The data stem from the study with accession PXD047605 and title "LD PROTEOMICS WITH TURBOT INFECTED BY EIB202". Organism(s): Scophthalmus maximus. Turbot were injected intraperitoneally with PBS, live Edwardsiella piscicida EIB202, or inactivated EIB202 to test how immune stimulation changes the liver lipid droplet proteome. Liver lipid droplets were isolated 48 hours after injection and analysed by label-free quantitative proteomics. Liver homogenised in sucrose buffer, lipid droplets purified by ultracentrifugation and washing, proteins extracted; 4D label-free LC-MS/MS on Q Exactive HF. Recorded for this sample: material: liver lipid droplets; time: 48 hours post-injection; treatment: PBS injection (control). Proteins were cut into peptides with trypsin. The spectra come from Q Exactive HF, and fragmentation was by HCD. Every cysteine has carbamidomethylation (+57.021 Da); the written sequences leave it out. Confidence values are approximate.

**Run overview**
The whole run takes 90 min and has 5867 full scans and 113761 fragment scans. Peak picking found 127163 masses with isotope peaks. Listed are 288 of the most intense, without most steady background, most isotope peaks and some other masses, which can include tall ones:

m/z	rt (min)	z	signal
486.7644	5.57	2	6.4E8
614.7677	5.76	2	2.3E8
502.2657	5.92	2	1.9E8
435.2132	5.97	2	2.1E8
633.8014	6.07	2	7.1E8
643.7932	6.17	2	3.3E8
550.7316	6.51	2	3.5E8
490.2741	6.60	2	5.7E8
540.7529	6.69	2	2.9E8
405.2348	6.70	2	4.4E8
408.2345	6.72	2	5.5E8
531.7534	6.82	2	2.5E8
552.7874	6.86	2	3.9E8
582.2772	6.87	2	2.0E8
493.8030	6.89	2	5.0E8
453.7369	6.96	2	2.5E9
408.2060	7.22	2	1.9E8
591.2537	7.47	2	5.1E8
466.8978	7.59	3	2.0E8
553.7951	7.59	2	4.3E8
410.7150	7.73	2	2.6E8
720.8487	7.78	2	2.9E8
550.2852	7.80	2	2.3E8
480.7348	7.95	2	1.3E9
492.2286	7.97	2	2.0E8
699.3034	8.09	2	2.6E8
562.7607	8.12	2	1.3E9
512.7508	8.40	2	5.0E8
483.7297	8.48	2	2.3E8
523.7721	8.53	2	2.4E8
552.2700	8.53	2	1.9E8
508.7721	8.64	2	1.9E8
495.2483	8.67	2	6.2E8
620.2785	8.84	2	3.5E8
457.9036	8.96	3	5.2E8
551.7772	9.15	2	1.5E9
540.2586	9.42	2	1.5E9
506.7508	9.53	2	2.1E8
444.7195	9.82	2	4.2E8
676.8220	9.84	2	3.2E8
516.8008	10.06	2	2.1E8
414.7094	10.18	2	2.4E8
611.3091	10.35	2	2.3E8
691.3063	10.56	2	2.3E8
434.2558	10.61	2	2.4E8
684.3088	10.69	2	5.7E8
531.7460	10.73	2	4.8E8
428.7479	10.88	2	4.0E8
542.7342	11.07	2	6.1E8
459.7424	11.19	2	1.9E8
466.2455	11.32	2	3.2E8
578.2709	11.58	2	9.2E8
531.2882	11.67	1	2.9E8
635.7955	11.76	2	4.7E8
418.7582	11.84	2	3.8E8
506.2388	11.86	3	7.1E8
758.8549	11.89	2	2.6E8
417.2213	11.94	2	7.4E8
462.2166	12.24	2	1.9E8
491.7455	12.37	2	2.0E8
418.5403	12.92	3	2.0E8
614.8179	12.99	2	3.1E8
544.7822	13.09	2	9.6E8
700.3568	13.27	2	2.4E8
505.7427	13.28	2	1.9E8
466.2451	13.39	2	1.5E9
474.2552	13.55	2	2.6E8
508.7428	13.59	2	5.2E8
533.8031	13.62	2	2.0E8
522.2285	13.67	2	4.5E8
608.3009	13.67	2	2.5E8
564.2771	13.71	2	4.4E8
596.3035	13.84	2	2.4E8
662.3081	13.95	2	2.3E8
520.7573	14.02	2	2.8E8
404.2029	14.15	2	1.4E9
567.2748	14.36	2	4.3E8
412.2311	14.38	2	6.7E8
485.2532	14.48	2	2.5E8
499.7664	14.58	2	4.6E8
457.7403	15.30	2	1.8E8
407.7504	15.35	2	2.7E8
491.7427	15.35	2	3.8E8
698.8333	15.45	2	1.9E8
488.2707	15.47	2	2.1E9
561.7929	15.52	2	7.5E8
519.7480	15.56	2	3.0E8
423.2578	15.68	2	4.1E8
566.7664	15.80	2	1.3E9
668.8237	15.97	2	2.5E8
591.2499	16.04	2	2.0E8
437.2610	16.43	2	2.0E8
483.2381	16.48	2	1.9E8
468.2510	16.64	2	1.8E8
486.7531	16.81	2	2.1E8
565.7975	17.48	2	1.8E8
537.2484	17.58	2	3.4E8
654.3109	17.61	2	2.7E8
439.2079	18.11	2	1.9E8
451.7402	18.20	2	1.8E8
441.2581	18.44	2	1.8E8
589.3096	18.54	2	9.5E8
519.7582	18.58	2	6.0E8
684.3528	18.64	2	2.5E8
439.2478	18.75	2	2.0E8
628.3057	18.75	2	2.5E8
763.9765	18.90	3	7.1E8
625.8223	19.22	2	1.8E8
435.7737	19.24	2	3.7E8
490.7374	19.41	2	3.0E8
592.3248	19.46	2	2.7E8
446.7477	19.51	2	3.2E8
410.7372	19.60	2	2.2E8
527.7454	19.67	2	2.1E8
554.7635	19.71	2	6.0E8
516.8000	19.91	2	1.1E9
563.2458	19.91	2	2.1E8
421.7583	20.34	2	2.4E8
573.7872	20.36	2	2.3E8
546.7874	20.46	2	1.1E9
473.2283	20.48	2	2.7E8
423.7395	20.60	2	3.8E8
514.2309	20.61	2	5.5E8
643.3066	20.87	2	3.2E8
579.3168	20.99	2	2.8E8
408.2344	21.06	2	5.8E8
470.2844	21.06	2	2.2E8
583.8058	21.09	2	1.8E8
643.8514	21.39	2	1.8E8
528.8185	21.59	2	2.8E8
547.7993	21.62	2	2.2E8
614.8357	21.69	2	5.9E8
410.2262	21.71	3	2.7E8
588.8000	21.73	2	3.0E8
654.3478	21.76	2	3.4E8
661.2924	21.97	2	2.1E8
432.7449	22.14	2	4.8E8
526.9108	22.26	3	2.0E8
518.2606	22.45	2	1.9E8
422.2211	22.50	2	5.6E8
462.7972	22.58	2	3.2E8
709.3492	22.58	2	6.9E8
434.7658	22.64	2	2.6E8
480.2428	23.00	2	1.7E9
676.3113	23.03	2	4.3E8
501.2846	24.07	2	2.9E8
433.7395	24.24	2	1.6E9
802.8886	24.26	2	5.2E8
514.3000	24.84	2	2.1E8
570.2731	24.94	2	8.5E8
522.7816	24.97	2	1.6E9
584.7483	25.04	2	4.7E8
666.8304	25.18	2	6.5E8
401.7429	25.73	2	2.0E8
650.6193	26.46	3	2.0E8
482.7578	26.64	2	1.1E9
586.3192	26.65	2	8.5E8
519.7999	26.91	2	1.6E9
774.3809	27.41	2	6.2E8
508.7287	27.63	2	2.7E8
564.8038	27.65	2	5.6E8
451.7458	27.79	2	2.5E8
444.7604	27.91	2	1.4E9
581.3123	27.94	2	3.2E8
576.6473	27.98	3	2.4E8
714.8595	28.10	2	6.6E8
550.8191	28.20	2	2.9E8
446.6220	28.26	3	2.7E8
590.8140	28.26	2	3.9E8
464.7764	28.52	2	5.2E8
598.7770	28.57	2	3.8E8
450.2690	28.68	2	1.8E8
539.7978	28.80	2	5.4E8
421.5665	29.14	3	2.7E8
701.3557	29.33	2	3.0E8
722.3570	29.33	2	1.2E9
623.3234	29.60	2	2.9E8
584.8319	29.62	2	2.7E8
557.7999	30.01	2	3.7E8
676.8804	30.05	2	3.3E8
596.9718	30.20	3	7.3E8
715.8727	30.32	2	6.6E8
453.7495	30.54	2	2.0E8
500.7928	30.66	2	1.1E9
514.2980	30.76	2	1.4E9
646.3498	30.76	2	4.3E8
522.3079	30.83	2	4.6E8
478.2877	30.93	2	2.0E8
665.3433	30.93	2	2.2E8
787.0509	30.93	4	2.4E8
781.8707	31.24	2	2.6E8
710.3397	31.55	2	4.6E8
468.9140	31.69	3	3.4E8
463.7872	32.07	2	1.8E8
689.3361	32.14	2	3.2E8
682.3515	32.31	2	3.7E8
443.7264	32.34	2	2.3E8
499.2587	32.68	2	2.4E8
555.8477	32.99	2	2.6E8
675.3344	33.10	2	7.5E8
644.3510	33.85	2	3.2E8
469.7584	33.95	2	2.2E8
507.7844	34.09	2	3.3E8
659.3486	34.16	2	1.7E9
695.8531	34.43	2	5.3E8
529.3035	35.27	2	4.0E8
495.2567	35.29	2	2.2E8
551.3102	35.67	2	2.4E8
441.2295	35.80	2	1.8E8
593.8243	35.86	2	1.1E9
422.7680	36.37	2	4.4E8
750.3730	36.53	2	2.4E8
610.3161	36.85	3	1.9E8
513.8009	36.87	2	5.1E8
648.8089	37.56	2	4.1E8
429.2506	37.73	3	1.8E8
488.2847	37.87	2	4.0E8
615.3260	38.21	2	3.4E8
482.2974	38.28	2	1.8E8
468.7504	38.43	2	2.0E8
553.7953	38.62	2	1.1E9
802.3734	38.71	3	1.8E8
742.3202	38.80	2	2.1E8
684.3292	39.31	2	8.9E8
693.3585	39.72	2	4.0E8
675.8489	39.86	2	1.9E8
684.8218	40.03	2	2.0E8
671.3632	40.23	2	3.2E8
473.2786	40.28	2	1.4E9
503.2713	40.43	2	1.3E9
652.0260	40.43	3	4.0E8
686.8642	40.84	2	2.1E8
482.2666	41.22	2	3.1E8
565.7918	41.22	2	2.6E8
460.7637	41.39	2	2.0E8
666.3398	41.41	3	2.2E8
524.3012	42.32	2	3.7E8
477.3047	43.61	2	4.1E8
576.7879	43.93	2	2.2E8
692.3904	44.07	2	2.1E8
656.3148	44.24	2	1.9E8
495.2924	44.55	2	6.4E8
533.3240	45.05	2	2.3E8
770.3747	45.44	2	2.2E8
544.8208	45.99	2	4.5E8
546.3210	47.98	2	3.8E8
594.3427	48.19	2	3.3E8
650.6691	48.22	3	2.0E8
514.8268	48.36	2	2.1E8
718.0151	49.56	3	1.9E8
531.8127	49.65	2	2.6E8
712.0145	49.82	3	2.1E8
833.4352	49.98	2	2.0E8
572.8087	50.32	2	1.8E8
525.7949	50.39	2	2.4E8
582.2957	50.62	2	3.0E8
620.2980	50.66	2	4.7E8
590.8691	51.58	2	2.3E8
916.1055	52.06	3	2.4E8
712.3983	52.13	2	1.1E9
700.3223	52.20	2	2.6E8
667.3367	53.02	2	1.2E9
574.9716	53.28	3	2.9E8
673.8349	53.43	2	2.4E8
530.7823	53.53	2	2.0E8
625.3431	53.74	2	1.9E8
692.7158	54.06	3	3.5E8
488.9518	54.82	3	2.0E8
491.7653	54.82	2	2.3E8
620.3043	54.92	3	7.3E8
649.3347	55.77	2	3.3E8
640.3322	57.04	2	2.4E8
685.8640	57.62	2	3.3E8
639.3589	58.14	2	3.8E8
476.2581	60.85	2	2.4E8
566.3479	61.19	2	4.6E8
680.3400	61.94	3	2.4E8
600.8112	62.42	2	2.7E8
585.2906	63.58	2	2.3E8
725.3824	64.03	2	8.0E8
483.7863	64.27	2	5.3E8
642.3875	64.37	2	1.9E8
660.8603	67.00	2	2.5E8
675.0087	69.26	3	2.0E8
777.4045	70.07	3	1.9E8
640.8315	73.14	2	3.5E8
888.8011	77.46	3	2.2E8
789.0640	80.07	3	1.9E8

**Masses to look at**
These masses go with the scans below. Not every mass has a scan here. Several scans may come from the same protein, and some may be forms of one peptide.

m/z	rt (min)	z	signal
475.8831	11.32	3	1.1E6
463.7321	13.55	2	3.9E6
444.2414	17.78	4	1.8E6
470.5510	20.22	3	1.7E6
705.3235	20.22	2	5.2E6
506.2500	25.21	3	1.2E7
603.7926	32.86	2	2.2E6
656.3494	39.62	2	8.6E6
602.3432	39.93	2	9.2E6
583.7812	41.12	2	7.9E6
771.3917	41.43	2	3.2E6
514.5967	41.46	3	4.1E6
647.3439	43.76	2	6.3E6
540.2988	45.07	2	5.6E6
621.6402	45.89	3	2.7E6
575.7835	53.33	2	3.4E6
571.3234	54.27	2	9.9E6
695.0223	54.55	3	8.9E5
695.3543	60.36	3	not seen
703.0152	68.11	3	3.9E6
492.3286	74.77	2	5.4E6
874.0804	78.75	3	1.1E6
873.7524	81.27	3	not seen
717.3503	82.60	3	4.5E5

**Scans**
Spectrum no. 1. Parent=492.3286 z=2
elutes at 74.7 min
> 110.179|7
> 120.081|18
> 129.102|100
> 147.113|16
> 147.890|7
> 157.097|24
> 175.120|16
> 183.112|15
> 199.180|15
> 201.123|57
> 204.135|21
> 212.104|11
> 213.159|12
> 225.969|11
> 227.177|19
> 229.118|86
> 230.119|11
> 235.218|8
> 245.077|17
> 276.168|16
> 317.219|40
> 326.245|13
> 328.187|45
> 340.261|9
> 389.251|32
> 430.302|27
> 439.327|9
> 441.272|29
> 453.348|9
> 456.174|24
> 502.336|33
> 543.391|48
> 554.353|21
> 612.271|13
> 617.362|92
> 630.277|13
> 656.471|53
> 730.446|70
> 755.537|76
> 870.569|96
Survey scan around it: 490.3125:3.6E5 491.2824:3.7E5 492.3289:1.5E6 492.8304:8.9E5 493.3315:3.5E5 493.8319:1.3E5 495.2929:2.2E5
Annotated peaks: 147.113 is y1, 204.135 is y2, 317.219 is y3, 430.302 is y4, 543.391 is y5, 656.471 is y6, 755.537 is y7, 870.569 is y8, 229.118 is b2, 328.187 is b3, 441.272 is b4, 554.353 is b5, 129.102 is y1-H2O, 201.123 is a2, 199.180 is int. LL-CO, 213.159 is int. VL, 227.177 is int. LL, 326.245 is int. VLL, 340.261 is int. LLL, 439.327 is int. VLLL
Hits: {"IDVLLLLGK": "very high, 99%"}
Likely co-fragmented peptide: GVDEQTIIDILTR, 3+, precursor 491.60. Ions: 157.097 is b2, 175.120 is y1, 276.168 is y2, 389.251 is y3, 502.336 is y4, 617.362 is y5, 630.277 is b6, 730.446 is y6

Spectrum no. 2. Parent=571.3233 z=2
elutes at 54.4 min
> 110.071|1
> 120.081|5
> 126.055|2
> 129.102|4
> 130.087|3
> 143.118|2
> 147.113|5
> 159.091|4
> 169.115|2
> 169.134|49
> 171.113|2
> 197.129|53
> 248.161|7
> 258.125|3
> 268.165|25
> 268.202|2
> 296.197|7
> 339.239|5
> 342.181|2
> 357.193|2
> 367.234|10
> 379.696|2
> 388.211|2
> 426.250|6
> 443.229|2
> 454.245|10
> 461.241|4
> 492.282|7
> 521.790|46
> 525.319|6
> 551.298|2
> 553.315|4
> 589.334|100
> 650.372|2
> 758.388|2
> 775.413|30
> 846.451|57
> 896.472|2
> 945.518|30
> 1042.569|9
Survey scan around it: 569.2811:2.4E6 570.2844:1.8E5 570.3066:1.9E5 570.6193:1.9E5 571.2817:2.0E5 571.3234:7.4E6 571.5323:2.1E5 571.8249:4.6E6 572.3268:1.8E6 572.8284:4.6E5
Annotated peaks: 147.113 is y1, 248.161 is y2, 492.282 is y4, 589.334 is y5, 775.413 is y6, 388.211 is y6(2+), 846.451 is y7, 945.518 is y8, 1042.569 is y9, 521.790 is y9(2+), 197.129 is b2, 296.197 is b3, 367.234 is b4, 553.315 is b5, 650.372 is b6, 129.102 is y1-H2O, 130.087 is y1-NH3, 758.388 is y6-NH3, 379.696 is y6-NH3(2+), 169.134 is a2, 268.202 is a3, 339.239 is a4, 525.319 is a5, 143.118 is int. VA-CO, 171.113 is int. VA, 258.125 is int. AW, 268.165 is int. PVA, 342.181 is int. PPF, 357.193 is int. VAW, 443.229 is int. PPFT, 454.245 is int. PVAW, 551.298 is int. PVAWP, 120.081 is imm(F), 159.091 is imm(W)
Hits: {"VPVAWPPFTK": "very high, 99%"}

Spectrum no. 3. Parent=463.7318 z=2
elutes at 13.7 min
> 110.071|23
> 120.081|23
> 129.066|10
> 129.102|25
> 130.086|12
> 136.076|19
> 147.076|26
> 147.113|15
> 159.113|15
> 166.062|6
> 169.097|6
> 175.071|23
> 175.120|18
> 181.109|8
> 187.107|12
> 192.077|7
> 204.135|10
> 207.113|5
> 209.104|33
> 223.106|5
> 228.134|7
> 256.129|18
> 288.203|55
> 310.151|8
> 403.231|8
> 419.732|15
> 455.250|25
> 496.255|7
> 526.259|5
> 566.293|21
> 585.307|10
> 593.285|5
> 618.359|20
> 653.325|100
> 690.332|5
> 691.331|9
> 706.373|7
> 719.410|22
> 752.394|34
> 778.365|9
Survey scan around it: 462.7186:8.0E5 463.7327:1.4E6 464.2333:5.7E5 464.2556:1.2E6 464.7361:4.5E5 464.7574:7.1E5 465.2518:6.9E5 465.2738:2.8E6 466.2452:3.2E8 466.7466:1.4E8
Annotated peaks: 175.120 is y1, 288.203 is y2, 403.231 is y3, 566.293 is y4, 653.325 is y5, 752.394 is y6, 175.071 is b2, 256.129 is b3-H2O, 147.076 is a2, 159.113 is int. SV-CO, 169.097 is int. SV-H2O, 187.107 is int. SV, 136.076 is imm(Y)
Hits: {"SSVSYDLR": "very high, 99%"}

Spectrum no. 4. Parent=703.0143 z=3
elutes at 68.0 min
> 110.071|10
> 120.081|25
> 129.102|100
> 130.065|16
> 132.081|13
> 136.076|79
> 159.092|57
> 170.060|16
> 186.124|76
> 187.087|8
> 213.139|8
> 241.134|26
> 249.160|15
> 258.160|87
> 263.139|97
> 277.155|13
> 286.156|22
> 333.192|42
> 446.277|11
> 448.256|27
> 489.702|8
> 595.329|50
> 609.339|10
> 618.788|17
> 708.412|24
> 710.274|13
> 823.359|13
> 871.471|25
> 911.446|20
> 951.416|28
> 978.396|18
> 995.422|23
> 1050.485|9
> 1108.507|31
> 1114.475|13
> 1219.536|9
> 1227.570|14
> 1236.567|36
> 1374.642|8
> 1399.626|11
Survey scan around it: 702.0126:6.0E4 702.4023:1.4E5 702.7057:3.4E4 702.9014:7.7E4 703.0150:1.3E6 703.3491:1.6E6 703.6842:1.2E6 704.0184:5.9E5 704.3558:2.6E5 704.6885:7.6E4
Annotated peaks: 263.139 is y2, 448.256 is y4, 595.329 is y5, 708.412 is y6, 871.471 is y7, 911.446 is y16(2+), 286.156 is b2, 995.422 is b9, 1108.507 is b10, 1236.567 is b11, 618.788 is b11(2+), 1399.626 is b12, 1219.536 is b11-NH3, 258.160 is a2, 186.124 is int. GK, 249.160 is int. YL-CO, 277.155 is int. YL, 333.192 is int. FGK, 446.277 is int. LFGK, 110.071 is imm(H), 120.081 is imm(F), 136.076 is imm(Y), 159.092 is imm(W)
Hits: {"WVGAEHAEDLQYLFGKPF": "high, 90%"}

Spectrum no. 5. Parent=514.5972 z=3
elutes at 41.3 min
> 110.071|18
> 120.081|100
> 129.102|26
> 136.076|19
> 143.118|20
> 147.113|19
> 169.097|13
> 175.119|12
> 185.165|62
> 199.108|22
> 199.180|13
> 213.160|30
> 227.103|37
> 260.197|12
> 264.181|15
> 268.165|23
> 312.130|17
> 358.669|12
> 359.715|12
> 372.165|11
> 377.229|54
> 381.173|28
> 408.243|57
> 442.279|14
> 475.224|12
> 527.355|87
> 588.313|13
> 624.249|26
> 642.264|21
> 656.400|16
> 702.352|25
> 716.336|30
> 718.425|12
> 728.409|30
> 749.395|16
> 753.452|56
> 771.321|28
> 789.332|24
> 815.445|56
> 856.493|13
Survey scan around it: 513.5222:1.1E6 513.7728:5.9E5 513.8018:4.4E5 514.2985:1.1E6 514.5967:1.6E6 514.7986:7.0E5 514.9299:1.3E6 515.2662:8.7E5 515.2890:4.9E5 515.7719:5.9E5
Annotated peaks: 147.113 is y1, 260.197 is y2, 527.355 is y5, 264.181 is y5(2+), 656.400 is y6, 753.452 is y7, 377.229 is y7(2+), 312.130 is b3, 642.264 is b6, 789.332 is b7, 129.102 is y1-H2O, 624.249 is b6-H2O, 771.321 is b7-H2O, 169.097 is int. PA, 185.165 is int. VL-CO, 199.108 is int. PE-CO, 213.160 is int. VL, 227.103 is int. PE, 268.165 is int. PAV, 110.071 is imm(H), 120.081 is imm(F)
Hits: {"SSHWGSFPEPAVLK": "very high, 99%"}

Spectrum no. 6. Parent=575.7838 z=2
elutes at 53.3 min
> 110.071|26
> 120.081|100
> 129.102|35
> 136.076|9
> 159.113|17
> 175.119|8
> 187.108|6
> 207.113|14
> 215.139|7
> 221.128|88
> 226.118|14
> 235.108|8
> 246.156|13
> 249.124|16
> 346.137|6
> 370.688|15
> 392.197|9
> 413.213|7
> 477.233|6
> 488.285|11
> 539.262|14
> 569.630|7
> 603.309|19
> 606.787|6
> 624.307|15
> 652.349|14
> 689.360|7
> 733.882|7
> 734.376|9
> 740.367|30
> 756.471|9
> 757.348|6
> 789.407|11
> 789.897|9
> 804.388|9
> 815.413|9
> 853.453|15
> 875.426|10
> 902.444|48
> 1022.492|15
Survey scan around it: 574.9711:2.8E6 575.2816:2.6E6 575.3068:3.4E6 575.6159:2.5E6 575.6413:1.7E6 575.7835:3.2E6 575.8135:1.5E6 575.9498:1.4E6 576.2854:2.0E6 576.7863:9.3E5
Annotated peaks: 392.197 is y3, 539.262 is y4, 652.349 is y5, 815.413 is y6, 902.444 is y7, 249.124 is b2, 129.102 is y1-H2O, 221.128 is a2, 120.081 is imm(F), 136.076 is imm(Y)
Hits: {"TFSYLFNMK": "very high, 99%"}
Likely co-fragmented peptide: FSELPQFADYLHEK, 3+, precursor 575.28. Ions: 235.108 is b2, 413.213 is y3, 477.233 is b4, 689.360 is y5, 804.388 is y6, 875.426 is y7, 1022.492 is y8

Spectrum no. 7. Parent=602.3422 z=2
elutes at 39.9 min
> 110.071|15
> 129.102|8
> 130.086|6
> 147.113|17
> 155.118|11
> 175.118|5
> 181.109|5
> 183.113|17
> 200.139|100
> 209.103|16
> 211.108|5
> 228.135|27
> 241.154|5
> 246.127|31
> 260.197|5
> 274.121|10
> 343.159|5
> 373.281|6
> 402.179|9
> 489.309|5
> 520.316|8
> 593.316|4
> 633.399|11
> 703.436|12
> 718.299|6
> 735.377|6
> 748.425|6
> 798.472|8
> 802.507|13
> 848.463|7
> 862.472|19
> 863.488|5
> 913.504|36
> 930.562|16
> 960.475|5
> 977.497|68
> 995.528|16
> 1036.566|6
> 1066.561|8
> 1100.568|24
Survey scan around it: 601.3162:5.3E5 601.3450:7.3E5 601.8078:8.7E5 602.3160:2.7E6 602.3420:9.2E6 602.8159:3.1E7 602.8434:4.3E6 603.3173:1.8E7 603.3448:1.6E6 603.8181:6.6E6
Annotated peaks: 147.113 is y1, 489.309 is y4, 703.436 is y6, 802.507 is y7, 930.562 is y8, 274.121 is b2, 402.179 is b3, 129.102 is y1-H2O, 130.086 is y1-NH3, 246.127 is a2
Hits: {"CLQVTLLQTK": "very high, 99%"}
Likely co-fragmented peptide: NLDNDIM[Oxidation]LIK, 2+, precursor 602.82. Ions: 228.135 is b2, 260.197 is y2, 343.159 is b3, 373.281 is y3, 520.316 is y4, 633.399 is y5, 748.425 is y6, 862.472 is y7, 977.497 is y8

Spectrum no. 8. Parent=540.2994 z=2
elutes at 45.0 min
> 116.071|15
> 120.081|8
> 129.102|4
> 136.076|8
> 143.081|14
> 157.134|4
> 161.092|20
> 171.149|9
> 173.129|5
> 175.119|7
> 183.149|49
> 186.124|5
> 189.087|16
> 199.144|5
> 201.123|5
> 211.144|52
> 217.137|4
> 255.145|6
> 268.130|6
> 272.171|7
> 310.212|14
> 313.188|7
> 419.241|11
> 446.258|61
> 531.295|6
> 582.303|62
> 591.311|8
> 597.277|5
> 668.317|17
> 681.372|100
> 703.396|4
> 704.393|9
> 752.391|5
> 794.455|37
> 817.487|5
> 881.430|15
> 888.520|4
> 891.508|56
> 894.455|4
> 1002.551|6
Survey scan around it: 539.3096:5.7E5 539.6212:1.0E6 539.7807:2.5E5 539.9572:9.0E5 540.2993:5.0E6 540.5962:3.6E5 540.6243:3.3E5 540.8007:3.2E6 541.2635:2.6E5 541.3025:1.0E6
Annotated peaks: 175.119 is y1, 272.171 is y2, 419.241 is y3, 582.303 is y4, 681.372 is y5, 794.455 is y6, 891.508 is y7, 446.258 is y7(2+), 189.087 is b2, 255.145 is y2-NH3, 268.130 is b3-H2O, 161.092 is a2, 531.295 is precursor-H2O(2+), 183.149 is int. PL-CO, 211.144 is int. PL, 310.212 is int. PLV, 120.081 is imm(F), 136.076 is imm(Y)
Hits: {"STPLVYFPR": "very high, 99%"}

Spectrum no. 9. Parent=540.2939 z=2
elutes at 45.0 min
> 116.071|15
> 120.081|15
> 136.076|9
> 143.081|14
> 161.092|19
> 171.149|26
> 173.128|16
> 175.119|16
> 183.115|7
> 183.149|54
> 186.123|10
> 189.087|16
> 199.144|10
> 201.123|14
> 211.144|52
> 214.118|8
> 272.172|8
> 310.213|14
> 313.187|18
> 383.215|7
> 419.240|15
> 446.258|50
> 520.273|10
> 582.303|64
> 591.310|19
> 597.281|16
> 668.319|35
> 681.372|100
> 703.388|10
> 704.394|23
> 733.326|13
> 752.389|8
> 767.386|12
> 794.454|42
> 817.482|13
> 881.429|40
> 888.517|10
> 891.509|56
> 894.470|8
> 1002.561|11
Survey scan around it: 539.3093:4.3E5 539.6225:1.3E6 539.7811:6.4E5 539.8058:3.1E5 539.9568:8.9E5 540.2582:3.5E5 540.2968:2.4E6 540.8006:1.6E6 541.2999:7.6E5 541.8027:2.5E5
The same precursor as scan 8 and at about the same time. The peaks in common include scan 8's y1, y2, y3, y4, y5, y6, y7 and y7(2+).
Annotated peaks: 175.119 is y1, 272.172 is y2, 419.240 is y3, 582.303 is y4, 681.372 is y5, 794.454 is y6, 891.509 is y7, 446.258 is y7(2+), 189.087 is b2, 161.092 is a2, 183.149 is int. PL-CO, 211.144 is int. PL, 310.213 is int. PLV, 120.081 is imm(F), 136.076 is imm(Y)
Hits: {"STPLVYFPR": "high, 90%"}

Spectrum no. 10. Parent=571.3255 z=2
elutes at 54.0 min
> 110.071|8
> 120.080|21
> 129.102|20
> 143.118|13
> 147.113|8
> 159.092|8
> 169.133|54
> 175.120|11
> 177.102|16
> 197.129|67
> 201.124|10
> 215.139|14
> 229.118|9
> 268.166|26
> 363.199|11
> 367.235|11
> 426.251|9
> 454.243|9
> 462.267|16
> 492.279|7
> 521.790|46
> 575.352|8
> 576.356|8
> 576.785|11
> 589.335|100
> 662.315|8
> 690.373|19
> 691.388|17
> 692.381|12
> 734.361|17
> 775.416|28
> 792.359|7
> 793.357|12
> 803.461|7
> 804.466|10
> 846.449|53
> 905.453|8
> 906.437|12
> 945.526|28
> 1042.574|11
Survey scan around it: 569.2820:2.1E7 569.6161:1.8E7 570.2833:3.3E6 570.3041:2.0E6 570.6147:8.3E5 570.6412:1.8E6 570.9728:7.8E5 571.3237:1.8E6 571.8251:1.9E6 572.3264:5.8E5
The same precursor as scan 2 and at about the same time. The peaks in common include scan 2's y1, y4, y5, y6, y7, y8, y9 and y9(2+).
Annotated peaks: 147.113 is y1, 492.279 is y4, 589.335 is y5, 775.416 is y6, 846.449 is y7, 945.526 is y8, 1042.574 is y9, 521.790 is y9(2+), 197.129 is b2, 367.235 is b4, 129.102 is y1-H2O, 169.133 is a2, 268.166 is int. PVA, 454.243 is int. PVAW, 120.080 is imm(F), 159.092 is imm(W)
Hits: {"VPVAWPPFTK": "very high, 99%"}
Likely co-fragmented peptide: GFGSDKEAILDLVTSR, 3+, precursor 569.97. Ions: 175.120 is y1, 363.199 is y3, 462.267 is y4, 575.352 is y5, 803.461 is y7

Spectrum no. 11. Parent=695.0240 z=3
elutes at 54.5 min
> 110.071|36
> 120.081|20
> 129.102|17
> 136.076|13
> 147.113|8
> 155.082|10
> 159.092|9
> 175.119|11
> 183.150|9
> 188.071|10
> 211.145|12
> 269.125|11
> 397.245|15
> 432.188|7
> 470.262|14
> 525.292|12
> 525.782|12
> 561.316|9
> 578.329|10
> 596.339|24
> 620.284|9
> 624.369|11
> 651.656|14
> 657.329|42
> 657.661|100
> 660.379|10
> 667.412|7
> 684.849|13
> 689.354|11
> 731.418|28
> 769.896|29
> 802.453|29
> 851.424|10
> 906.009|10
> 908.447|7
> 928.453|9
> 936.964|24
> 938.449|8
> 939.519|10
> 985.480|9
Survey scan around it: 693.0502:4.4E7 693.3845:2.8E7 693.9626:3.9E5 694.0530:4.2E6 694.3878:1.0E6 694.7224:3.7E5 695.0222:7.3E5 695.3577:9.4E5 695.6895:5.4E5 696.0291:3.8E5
Annotated peaks: 175.119 is y1, 561.316 is y4, 660.379 is y5, 731.418 is y6, 802.453 is y7, 939.519 is y8, 470.262 is y8(2+), 684.849 is y11(2+), 769.896 is y13(2+), 851.424 is y14(2+), 908.447 is y15(2+), 936.964 is y16(2+), 985.480 is y17(2+), 657.329 is y17(3+), 211.145 is b2, 525.292 is y9-H2O(2+), 525.782 is y9-NH3(2+), 928.453 is y16-NH3(2+), 183.150 is a2, 689.354 is precursor-NH3(3+), 155.082 is int. PG, 269.125 is int. PGN, 432.188 is int. PGNY, 110.071 is imm(H), 136.076 is imm(Y), 159.092 is imm(W)
Hits: {"LPGNYGLWDQHAAVTWVR": "very high, 99%"}

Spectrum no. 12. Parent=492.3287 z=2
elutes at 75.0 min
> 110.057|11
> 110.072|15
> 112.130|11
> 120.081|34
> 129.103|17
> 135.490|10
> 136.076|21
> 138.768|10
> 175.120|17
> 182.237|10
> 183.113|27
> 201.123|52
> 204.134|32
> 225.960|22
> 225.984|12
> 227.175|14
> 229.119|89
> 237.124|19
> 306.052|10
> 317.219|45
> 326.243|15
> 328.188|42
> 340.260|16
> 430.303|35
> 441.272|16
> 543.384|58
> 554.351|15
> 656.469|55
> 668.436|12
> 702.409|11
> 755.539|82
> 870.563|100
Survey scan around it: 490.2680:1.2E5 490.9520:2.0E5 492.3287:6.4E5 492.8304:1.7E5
The same precursor as scan 1 and at about the same time. Shared peaks include that scan's b5, y2, y3, y4, y5, y6, y7 and y8.
Annotated peaks: 204.134 is y2, 317.219 is y3, 430.303 is y4, 543.384 is y5, 656.469 is y6, 755.539 is y7, 870.563 is y8, 229.119 is b2, 328.188 is b3, 441.272 is b4, 554.351 is b5, 129.103 is y1-H2O, 201.123 is a2, 227.175 is int. LL, 326.243 is int. VLL, 340.260 is int. LLL
Hits: {"IDVLLLLGK": "very high, 99%"}

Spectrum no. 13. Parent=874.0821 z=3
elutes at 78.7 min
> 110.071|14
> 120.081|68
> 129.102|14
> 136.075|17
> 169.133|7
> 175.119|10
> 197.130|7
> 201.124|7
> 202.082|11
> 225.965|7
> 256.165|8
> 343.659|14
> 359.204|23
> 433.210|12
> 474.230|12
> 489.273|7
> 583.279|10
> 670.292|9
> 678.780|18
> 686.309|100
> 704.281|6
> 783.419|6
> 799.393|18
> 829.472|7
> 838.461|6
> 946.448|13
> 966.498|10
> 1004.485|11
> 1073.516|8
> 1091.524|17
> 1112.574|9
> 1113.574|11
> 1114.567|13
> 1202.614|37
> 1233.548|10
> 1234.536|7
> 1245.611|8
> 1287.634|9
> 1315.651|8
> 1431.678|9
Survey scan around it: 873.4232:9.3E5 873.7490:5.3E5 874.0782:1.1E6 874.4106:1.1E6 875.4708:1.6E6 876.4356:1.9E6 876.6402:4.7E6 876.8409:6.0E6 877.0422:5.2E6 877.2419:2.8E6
Annotated peaks: 175.119 is y1, 359.204 is y3, 474.230 is y4, 686.309 is y6, 343.659 is y6(2+), 799.393 is y7, 1233.548 is y11, 1431.678 is y13, 256.165 is b3, 1004.485 is b9, 1091.524 is b10, 1287.634 is b12, 1073.516 is b10-H2O, 129.102 is a2, 169.133 is int. PV-CO, 197.130 is int. PV, 201.124 is int. LS, 433.210 is int. GDFI, 120.081 is imm(F)
Hits: {"GVVMDLM[Oxidation]ELSPVVDGDFIPDDPSR with an M+1 precursor": "low, 60%", "GVVM[Oxidation]DLMELSPVVDGDFIPDDPSR with an M+1 precursor": "low, 40%"}
Same sequence; the site is what is uncertain.

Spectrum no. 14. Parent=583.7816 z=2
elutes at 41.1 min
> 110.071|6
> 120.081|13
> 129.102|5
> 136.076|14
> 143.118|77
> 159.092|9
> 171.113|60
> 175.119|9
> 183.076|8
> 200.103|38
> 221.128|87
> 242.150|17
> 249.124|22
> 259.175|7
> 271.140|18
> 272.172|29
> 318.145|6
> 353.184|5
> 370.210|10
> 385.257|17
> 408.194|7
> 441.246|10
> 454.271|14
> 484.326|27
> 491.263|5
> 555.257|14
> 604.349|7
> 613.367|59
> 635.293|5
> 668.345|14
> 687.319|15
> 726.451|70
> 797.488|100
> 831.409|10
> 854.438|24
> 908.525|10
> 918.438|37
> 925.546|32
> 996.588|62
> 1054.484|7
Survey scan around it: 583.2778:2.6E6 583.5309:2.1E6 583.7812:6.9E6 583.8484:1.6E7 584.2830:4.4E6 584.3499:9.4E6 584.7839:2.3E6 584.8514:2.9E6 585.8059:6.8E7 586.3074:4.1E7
Compared with scan 6, this peptide measures about 16.00 Da heavier. Shared peaks include scan 6's b2. Moved by the same mass: that scan's y3 to 408.194, y4 to 555.257, y5 to 668.345, y6 to 831.409, y7 to 918.438.
Annotated peaks: 408.194 is y3, 555.257 is y4, 668.345 is y5, 831.409 is y6, 918.438 is y7, 249.124 is b2, 129.102 is y1-H2O, 491.263 is y4-CH4SO, 604.349 is y5-CH4SO, 854.438 is y7-CH4SO, 318.145 is b3-H2O, 221.128 is a2, 120.081 is imm(F), 136.076 is imm(Y)
Hits: {"TFSYLFNM[Oxidation]K": "very high, 99%"}
Likely co-fragmented peptide: AVAQALEVIPR, 2+, precursor 583.85. Ions: 171.113 is b2, 175.119 is y1, 242.150 is b3, 272.172 is y2, 370.210 is b4, 385.257 is y3, 441.246 is b5, 484.326 is y4, 613.367 is y5, 726.451 is y6, 797.488 is y7, 925.546 is y8, 996.588 is y9

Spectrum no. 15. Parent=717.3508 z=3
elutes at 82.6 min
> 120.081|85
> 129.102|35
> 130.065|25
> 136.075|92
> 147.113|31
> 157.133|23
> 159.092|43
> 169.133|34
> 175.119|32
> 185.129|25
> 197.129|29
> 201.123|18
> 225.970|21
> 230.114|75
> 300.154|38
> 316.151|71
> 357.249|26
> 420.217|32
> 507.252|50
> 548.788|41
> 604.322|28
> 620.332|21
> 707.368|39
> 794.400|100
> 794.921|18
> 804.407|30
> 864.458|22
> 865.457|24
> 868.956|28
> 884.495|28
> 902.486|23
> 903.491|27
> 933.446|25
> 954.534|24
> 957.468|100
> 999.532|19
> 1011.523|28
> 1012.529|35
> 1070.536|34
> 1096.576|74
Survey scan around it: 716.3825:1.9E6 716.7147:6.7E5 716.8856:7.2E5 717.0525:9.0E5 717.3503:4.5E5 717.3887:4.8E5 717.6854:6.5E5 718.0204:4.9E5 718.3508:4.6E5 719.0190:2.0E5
Annotated peaks: 175.119 is y1, 420.217 is y4, 507.252 is y5, 620.332 is y6, 707.368 is y7, 794.400 is y8, 957.468 is y9, 1070.536 is y10, 316.151 is b3, 136.075 is imm(Y), 159.092 is imm(W)
Hits: {"SDLVSYWTQIYSSLSSGTR": "very high, 99%"}

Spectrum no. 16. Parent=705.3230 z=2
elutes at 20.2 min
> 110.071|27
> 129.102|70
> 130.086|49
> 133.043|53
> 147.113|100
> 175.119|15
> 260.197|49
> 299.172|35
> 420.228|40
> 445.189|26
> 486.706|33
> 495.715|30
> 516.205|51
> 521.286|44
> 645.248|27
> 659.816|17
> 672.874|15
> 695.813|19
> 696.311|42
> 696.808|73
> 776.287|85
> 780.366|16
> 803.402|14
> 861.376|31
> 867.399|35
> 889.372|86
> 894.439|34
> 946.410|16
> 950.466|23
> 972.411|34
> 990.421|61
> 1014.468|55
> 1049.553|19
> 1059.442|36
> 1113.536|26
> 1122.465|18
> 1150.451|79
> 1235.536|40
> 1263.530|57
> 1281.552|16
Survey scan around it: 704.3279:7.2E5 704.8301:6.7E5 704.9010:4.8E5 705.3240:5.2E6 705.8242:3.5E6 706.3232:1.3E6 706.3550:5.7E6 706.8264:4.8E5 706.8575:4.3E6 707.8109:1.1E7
Annotated peaks: 147.113 is y1, 260.197 is y2, 420.228 is y3, 894.439 is y7, 516.205 is b4, 645.248 is b5, 776.287 is b6, 889.372 is b7, 445.189 is b7(2+), 990.421 is b8, 495.715 is b8(2+), 1150.451 is b9, 1263.530 is b10, 129.102 is y1-H2O, 130.086 is y1-NH3, 1235.536 is y10-H2O, 972.411 is b8-H2O, 486.706 is b8-H2O(2+), 861.376 is a7, 696.311 is precursor-H2O(2+), 696.808 is precursor-NH3(2+), 133.043 is imm(C(cam))
Hits: {"RDEDEMITCLK": "very high, 99%"}

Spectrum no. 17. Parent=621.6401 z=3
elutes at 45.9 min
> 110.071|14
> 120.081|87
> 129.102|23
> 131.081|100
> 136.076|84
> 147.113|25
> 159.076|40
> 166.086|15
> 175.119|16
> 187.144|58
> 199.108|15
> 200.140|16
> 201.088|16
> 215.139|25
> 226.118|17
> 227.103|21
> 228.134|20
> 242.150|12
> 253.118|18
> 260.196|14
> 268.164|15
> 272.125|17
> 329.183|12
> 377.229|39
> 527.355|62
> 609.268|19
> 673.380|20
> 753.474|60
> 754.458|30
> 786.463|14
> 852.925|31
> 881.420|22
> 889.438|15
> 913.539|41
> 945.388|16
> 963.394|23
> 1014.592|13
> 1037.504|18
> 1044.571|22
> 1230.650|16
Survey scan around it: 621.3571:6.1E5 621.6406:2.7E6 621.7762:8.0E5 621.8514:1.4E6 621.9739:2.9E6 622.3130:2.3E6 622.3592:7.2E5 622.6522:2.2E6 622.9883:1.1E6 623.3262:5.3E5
Relative to scan 5, the neutral mass is about 321.13 Da heavier. Shared peaks include that scan's y1, y2, y5 and y7(2+). Moved by the same mass: scan 5's b6 to 963.394 (b9 here).
Annotated peaks: 147.113 is y1, 260.196 is y2, 527.355 is y5, 377.229 is y7(2+), 1044.571 is y10, 1230.650 is y11, 852.925 is y15(2+), 159.076 is b2, 963.394 is b9, 129.102 is y1-H2O, 945.388 is b9-H2O, 131.081 is a2, 199.108 is int. PE-CO, 227.103 is int. PE, 268.164 is int. PAV, 110.071 is imm(H), 120.081 is imm(F), 136.076 is imm(Y)
Hits: {"SAYSSHWGSFPEPAVLK": "very high, 99%"}

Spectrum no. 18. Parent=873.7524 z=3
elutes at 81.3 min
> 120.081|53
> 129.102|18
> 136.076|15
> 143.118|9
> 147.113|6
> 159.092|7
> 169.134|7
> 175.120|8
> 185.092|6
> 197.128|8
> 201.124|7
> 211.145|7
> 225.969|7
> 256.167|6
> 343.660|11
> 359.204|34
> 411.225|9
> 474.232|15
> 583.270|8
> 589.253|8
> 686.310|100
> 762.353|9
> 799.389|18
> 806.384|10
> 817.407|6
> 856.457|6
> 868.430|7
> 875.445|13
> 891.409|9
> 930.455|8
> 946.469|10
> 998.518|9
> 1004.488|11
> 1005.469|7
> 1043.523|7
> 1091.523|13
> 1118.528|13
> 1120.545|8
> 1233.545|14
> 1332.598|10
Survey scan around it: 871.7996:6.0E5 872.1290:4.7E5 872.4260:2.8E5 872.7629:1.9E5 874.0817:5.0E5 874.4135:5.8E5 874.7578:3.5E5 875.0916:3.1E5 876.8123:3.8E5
Annotated peaks: 175.120 is y1, 359.204 is y3, 474.232 is y4, 589.253 is y5, 686.310 is y6, 343.660 is y6(2+), 799.389 is y7, 946.469 is y8, 1118.528 is y10, 1233.545 is y11, 1332.598 is y12, 256.167 is b3, 762.353 is b7, 891.409 is b8, 1004.488 is b9, 1091.523 is b10, 129.102 is a2, 169.134 is int. PV-CO, 185.092 is int. SP, 197.128 is int. PV, 201.124 is int. LS, 211.145 is int. IP, 411.225 is int. PVVD, 120.081 is imm(F)
Hits: {"GVVMDLM[Oxidation]ELSPVVDGDFIPDDPSR": "low, 55%", "GVVM[Oxidation]DLMELSPVVDGDFIPDDPSR": "low, 40%"}
Same sequence; the site is what is uncertain.

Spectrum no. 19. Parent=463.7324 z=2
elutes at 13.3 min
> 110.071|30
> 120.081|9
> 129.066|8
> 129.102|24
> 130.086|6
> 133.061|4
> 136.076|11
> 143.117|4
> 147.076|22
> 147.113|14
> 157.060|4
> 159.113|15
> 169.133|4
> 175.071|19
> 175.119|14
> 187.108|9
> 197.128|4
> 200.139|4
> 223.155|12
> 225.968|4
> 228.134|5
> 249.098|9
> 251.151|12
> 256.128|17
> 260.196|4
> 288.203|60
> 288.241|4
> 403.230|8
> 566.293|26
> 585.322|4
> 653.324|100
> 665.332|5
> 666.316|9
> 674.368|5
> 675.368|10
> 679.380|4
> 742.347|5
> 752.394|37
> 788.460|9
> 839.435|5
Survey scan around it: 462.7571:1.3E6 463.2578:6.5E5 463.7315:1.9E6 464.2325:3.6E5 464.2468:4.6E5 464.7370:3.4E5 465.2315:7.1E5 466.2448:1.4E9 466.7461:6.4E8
The same precursor as scan 3 and at about the same time. The peaks in common include scan 3's b2, y1, y2, y3, y4, y5 and y6.
Annotated peaks: 175.119 is y1, 288.203 is y2, 403.230 is y3, 566.293 is y4, 653.324 is y5, 752.394 is y6, 175.071 is b2, 157.060 is b2-H2O, 256.128 is b3-H2O, 147.076 is a2, 159.113 is int. SV-CO, 187.108 is int. SV, 136.076 is imm(Y)
Hits: {"SSVSYDLR": "very high, 99%"}

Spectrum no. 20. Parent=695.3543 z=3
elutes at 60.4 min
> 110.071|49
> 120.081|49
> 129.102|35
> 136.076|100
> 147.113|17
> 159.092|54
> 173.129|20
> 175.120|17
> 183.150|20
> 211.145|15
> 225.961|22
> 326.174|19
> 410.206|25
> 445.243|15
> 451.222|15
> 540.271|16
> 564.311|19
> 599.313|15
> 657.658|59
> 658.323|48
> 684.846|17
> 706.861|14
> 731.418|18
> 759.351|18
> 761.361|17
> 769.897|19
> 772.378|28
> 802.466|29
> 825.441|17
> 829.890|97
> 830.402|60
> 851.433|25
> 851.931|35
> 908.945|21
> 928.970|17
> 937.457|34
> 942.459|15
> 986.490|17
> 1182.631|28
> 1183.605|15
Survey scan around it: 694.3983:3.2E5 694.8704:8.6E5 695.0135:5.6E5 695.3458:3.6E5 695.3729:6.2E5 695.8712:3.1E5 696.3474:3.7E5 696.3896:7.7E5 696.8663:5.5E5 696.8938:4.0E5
Compared with scan 11, the neutral mass is about 0.99 Da heavier. Shared peaks include that scan's b2, y1, y6, y7, y11(2+), y13(2+) and y14(2+). Moved by the same mass, divided by the ion's charge: scan 11's y15(2+) to 908.945, y16(2+) to 937.457, y17(3+) to 657.658.
Annotated peaks: 175.120 is y1, 731.418 is y6, 802.466 is y7, 684.846 is y11(2+), 769.897 is y13(2+), 851.433 is y14(2+), 908.945 is y15(2+), 937.457 is y16(2+), 657.658 is y17(3+), 211.145 is b2, 183.150 is a2, 110.071 is imm(H), 136.076 is imm(Y), 159.092 is imm(W), 851.931 is y14(2+) 13C
Hits: {"LPGN[Deamidated]YGLWDQHAAVTWVR": "high, 85%", "LPGNYGLWDQHAAVTWVR with an M+1 precursor": "very low, 5%"}
The 1 Da shift has two readings: isotope or deamidation.

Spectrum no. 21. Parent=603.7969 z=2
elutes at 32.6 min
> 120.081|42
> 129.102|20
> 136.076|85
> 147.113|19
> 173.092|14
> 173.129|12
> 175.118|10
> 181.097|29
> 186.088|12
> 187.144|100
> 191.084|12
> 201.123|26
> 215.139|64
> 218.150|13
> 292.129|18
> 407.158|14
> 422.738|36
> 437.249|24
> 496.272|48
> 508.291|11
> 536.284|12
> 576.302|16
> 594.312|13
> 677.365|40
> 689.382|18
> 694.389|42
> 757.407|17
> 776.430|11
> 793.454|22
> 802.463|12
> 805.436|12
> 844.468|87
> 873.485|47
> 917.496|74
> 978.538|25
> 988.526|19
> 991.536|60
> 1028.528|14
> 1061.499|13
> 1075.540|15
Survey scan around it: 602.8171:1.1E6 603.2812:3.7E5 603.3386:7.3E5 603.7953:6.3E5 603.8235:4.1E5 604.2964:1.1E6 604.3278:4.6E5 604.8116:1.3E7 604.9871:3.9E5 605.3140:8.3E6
Annotated peaks: 147.113 is y1, 677.365 is y7, 776.430 is y8, 873.485 is y9, 437.249 is y9(2+), 988.526 is y10, 1075.540 is y11, 129.102 is y1-H2O, 191.084 is a2
Hits: {"MSDPVGLTMAGK": "very high, 99%"}
Likely co-fragmented peptide: EVGQVSVYLGR, 2+, precursor 603.83. Ions: 175.118 is y1, 508.291 is y4, 694.389 is y6, 793.454 is y7, 978.538 is y9

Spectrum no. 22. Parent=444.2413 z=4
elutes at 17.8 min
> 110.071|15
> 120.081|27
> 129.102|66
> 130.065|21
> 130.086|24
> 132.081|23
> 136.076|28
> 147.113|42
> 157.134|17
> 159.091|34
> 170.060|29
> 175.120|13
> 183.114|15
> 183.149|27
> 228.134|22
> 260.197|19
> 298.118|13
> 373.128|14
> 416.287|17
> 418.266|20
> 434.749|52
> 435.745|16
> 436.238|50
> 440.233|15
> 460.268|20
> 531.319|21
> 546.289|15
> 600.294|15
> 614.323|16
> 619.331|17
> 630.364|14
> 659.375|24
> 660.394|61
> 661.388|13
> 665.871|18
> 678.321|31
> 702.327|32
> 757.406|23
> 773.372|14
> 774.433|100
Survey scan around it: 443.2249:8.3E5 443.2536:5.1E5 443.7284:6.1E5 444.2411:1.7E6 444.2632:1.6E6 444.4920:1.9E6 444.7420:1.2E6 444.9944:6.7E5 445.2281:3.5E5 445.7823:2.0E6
Annotated peaks: 147.113 is y1, 260.197 is y2, 416.287 is y4, 531.319 is y5, 436.238 is y8(2+), 665.871 is y12(2+), 129.102 is y1-H2O, 130.086 is y1-NH3, 298.118 is b2-H2O, 460.268 is int. PKPH, 110.071 is imm(H), 159.091 is imm(W)
Hits: {"WEKPKPHPGWN[Deamidated]GVLK": "high, 90%"}

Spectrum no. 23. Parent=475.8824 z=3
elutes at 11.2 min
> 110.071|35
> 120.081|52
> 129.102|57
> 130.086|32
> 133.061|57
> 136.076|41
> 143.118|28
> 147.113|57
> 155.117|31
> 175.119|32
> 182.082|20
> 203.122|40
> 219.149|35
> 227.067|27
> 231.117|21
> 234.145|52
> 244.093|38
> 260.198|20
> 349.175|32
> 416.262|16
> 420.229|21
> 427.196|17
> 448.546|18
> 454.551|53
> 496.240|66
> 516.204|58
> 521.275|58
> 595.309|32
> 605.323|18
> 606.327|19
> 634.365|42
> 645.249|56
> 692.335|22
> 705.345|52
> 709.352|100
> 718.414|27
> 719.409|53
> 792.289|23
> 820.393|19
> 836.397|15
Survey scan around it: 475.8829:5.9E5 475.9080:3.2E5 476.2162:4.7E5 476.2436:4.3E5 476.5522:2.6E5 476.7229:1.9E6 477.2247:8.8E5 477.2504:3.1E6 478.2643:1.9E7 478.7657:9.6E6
Relative to scan 16, the neutral mass is about 15.99 Da heavier. Recurring here: that scan's b4, b5, y1, y2 and y3. Moved by the same mass: that scan's b6 to 792.289.
Annotated peaks: 147.113 is y1, 260.198 is y2, 420.229 is y3, 521.275 is y4, 634.365 is y5, 516.204 is b4, 645.249 is b5, 792.289 is b6, 129.102 is y1-H2O, 130.086 is y1-NH3, 454.551 is precursor-CH4SO(3+)
Hits: {"RDEDEM[Oxidation]ITCLK": "very high, 99%"}

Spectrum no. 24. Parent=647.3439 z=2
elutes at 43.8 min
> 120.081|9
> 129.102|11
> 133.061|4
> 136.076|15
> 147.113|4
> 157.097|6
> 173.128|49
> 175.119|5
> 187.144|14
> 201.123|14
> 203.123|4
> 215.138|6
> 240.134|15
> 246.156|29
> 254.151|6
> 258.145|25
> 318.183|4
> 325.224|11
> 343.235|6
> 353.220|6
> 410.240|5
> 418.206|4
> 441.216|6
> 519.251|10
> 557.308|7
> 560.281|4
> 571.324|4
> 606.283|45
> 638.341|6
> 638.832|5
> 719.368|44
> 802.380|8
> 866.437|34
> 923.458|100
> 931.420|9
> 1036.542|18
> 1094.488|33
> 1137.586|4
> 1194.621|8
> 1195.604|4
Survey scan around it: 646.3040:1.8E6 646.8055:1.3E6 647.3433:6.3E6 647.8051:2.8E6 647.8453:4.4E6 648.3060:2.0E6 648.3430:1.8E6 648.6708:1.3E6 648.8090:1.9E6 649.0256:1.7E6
Annotated peaks: 175.119 is y1, 246.156 is y2, 418.206 is y4, 519.251 is y5, 606.283 is y6, 719.368 is y7, 866.437 is y8, 923.458 is y9, 1036.542 is y10, 1137.586 is y11, 1194.621 is y12, 157.097 is b2, 258.145 is b3, 240.134 is b3-H2O, 353.220 is b4-H2O, 410.240 is b5-H2O, 557.308 is b6-H2O, 129.102 is a2, 638.341 is precursor-H2O(2+), 638.832 is precursor-NH3(2+), 173.128 is int. LS-CO, 187.144 is int. TL-CO, 201.123 is int. LS, 215.138 is int. TL, 318.183 is int. LGF, 120.081 is imm(F)
Hits: {"VGTLGFLSTGDAR": "very high, 99%"}

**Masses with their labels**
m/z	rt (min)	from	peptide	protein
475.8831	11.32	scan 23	RDEDEM[Oxidation]ITCLK	Bile salt-activated lipase (A0A2U9BU52)
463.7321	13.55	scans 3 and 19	SSVSYDLR	Bile salt-activated lipase (A0A2U9BU52)
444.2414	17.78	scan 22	WEKPKPHPGWN[Deamidated]GVLK	Bile salt-activated lipase (A0A2U9BU52)
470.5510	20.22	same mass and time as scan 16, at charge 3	RDEDEMITCLK	Bile salt-activated lipase (A0A2U9BU52)
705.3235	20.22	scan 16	RDEDEMITCLK	Bile salt-activated lipase (A0A2U9BU52)
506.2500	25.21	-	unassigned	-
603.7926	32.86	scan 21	MSDPVGLTMAGK	Bile salt-activated lipase (A0A2U9BU52)
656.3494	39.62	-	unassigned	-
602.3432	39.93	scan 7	CLQVTLLQTK	Bile salt-activated lipase (A0A2U9BU52)
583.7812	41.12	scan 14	TFSYLFNM[Oxidation]K	Bile salt-activated lipase (A0A2U9BU52)
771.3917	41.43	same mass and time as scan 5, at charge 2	SSHWGSFPEPAVLK	Bile salt-activated lipase (A0A2U9BU52)
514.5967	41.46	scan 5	SSHWGSFPEPAVLK	Bile salt-activated lipase (A0A2U9BU52)
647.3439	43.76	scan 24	VGTLGFLSTGDAR	Bile salt-activated lipase (A0A2U9BU52)
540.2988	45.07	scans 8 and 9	STPLVYFPR	Bile salt-activated lipase (A0A2U9BU52)
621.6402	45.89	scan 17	SAYSSHWGSFPEPAVLK	Bile salt-activated lipase (A0A2U9BU52)
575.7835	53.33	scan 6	TFSYLFNMK	Bile salt-activated lipase (A0A2U9BU52)
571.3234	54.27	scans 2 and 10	VPVAWPPFTK	Bile salt-activated lipase (A0A2U9BU52)
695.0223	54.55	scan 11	LPGNYGLWDQHAAVTWVR	Bile salt-activated lipase (A0A2U9BU52)
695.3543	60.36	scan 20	LPGN[Deamidated]YGLWDQHAAVTWVR	Bile salt-activated lipase (A0A2U9BU52)
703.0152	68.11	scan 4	WVGAEHAEDLQYLFGKPF	Bile salt-activated lipase (A0A2U9BU52)
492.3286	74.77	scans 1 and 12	IDVLLLLGK	Bile salt-activated lipase (A0A2U9BU52)
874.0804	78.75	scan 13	GVVMDLM[Oxidation]ELSPVVDGDFIPDDPSR with an M+1 precursor (site uncertain)	Bile salt-activated lipase (A0A2U9BU52)
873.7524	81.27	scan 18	GVVMDLM[Oxidation]ELSPVVDGDFIPDDPSR (site uncertain)	Bile salt-activated lipase (A0A2U9BU52)
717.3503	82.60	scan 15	SDLVSYWTQIYSSLSSGTR	Bile salt-activated lipase (A0A2U9BU52)

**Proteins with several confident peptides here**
- Scans 1, 2, 3, 4, 5, 6, 7, 8, 9, 10, 11, 12, 13, 14, 15, 16, 17, 18, 19, 20, 21, 22, 23 and 24: 16 peptides of Bile salt-activated lipase (SMAX5B_015237, A0A2U9BU52). These scans cover residues 22-36, 44-53, 124-154, 228-283, 346-362, 394-402, 411-437, 465-474 and 489-515 of its 1870 residues.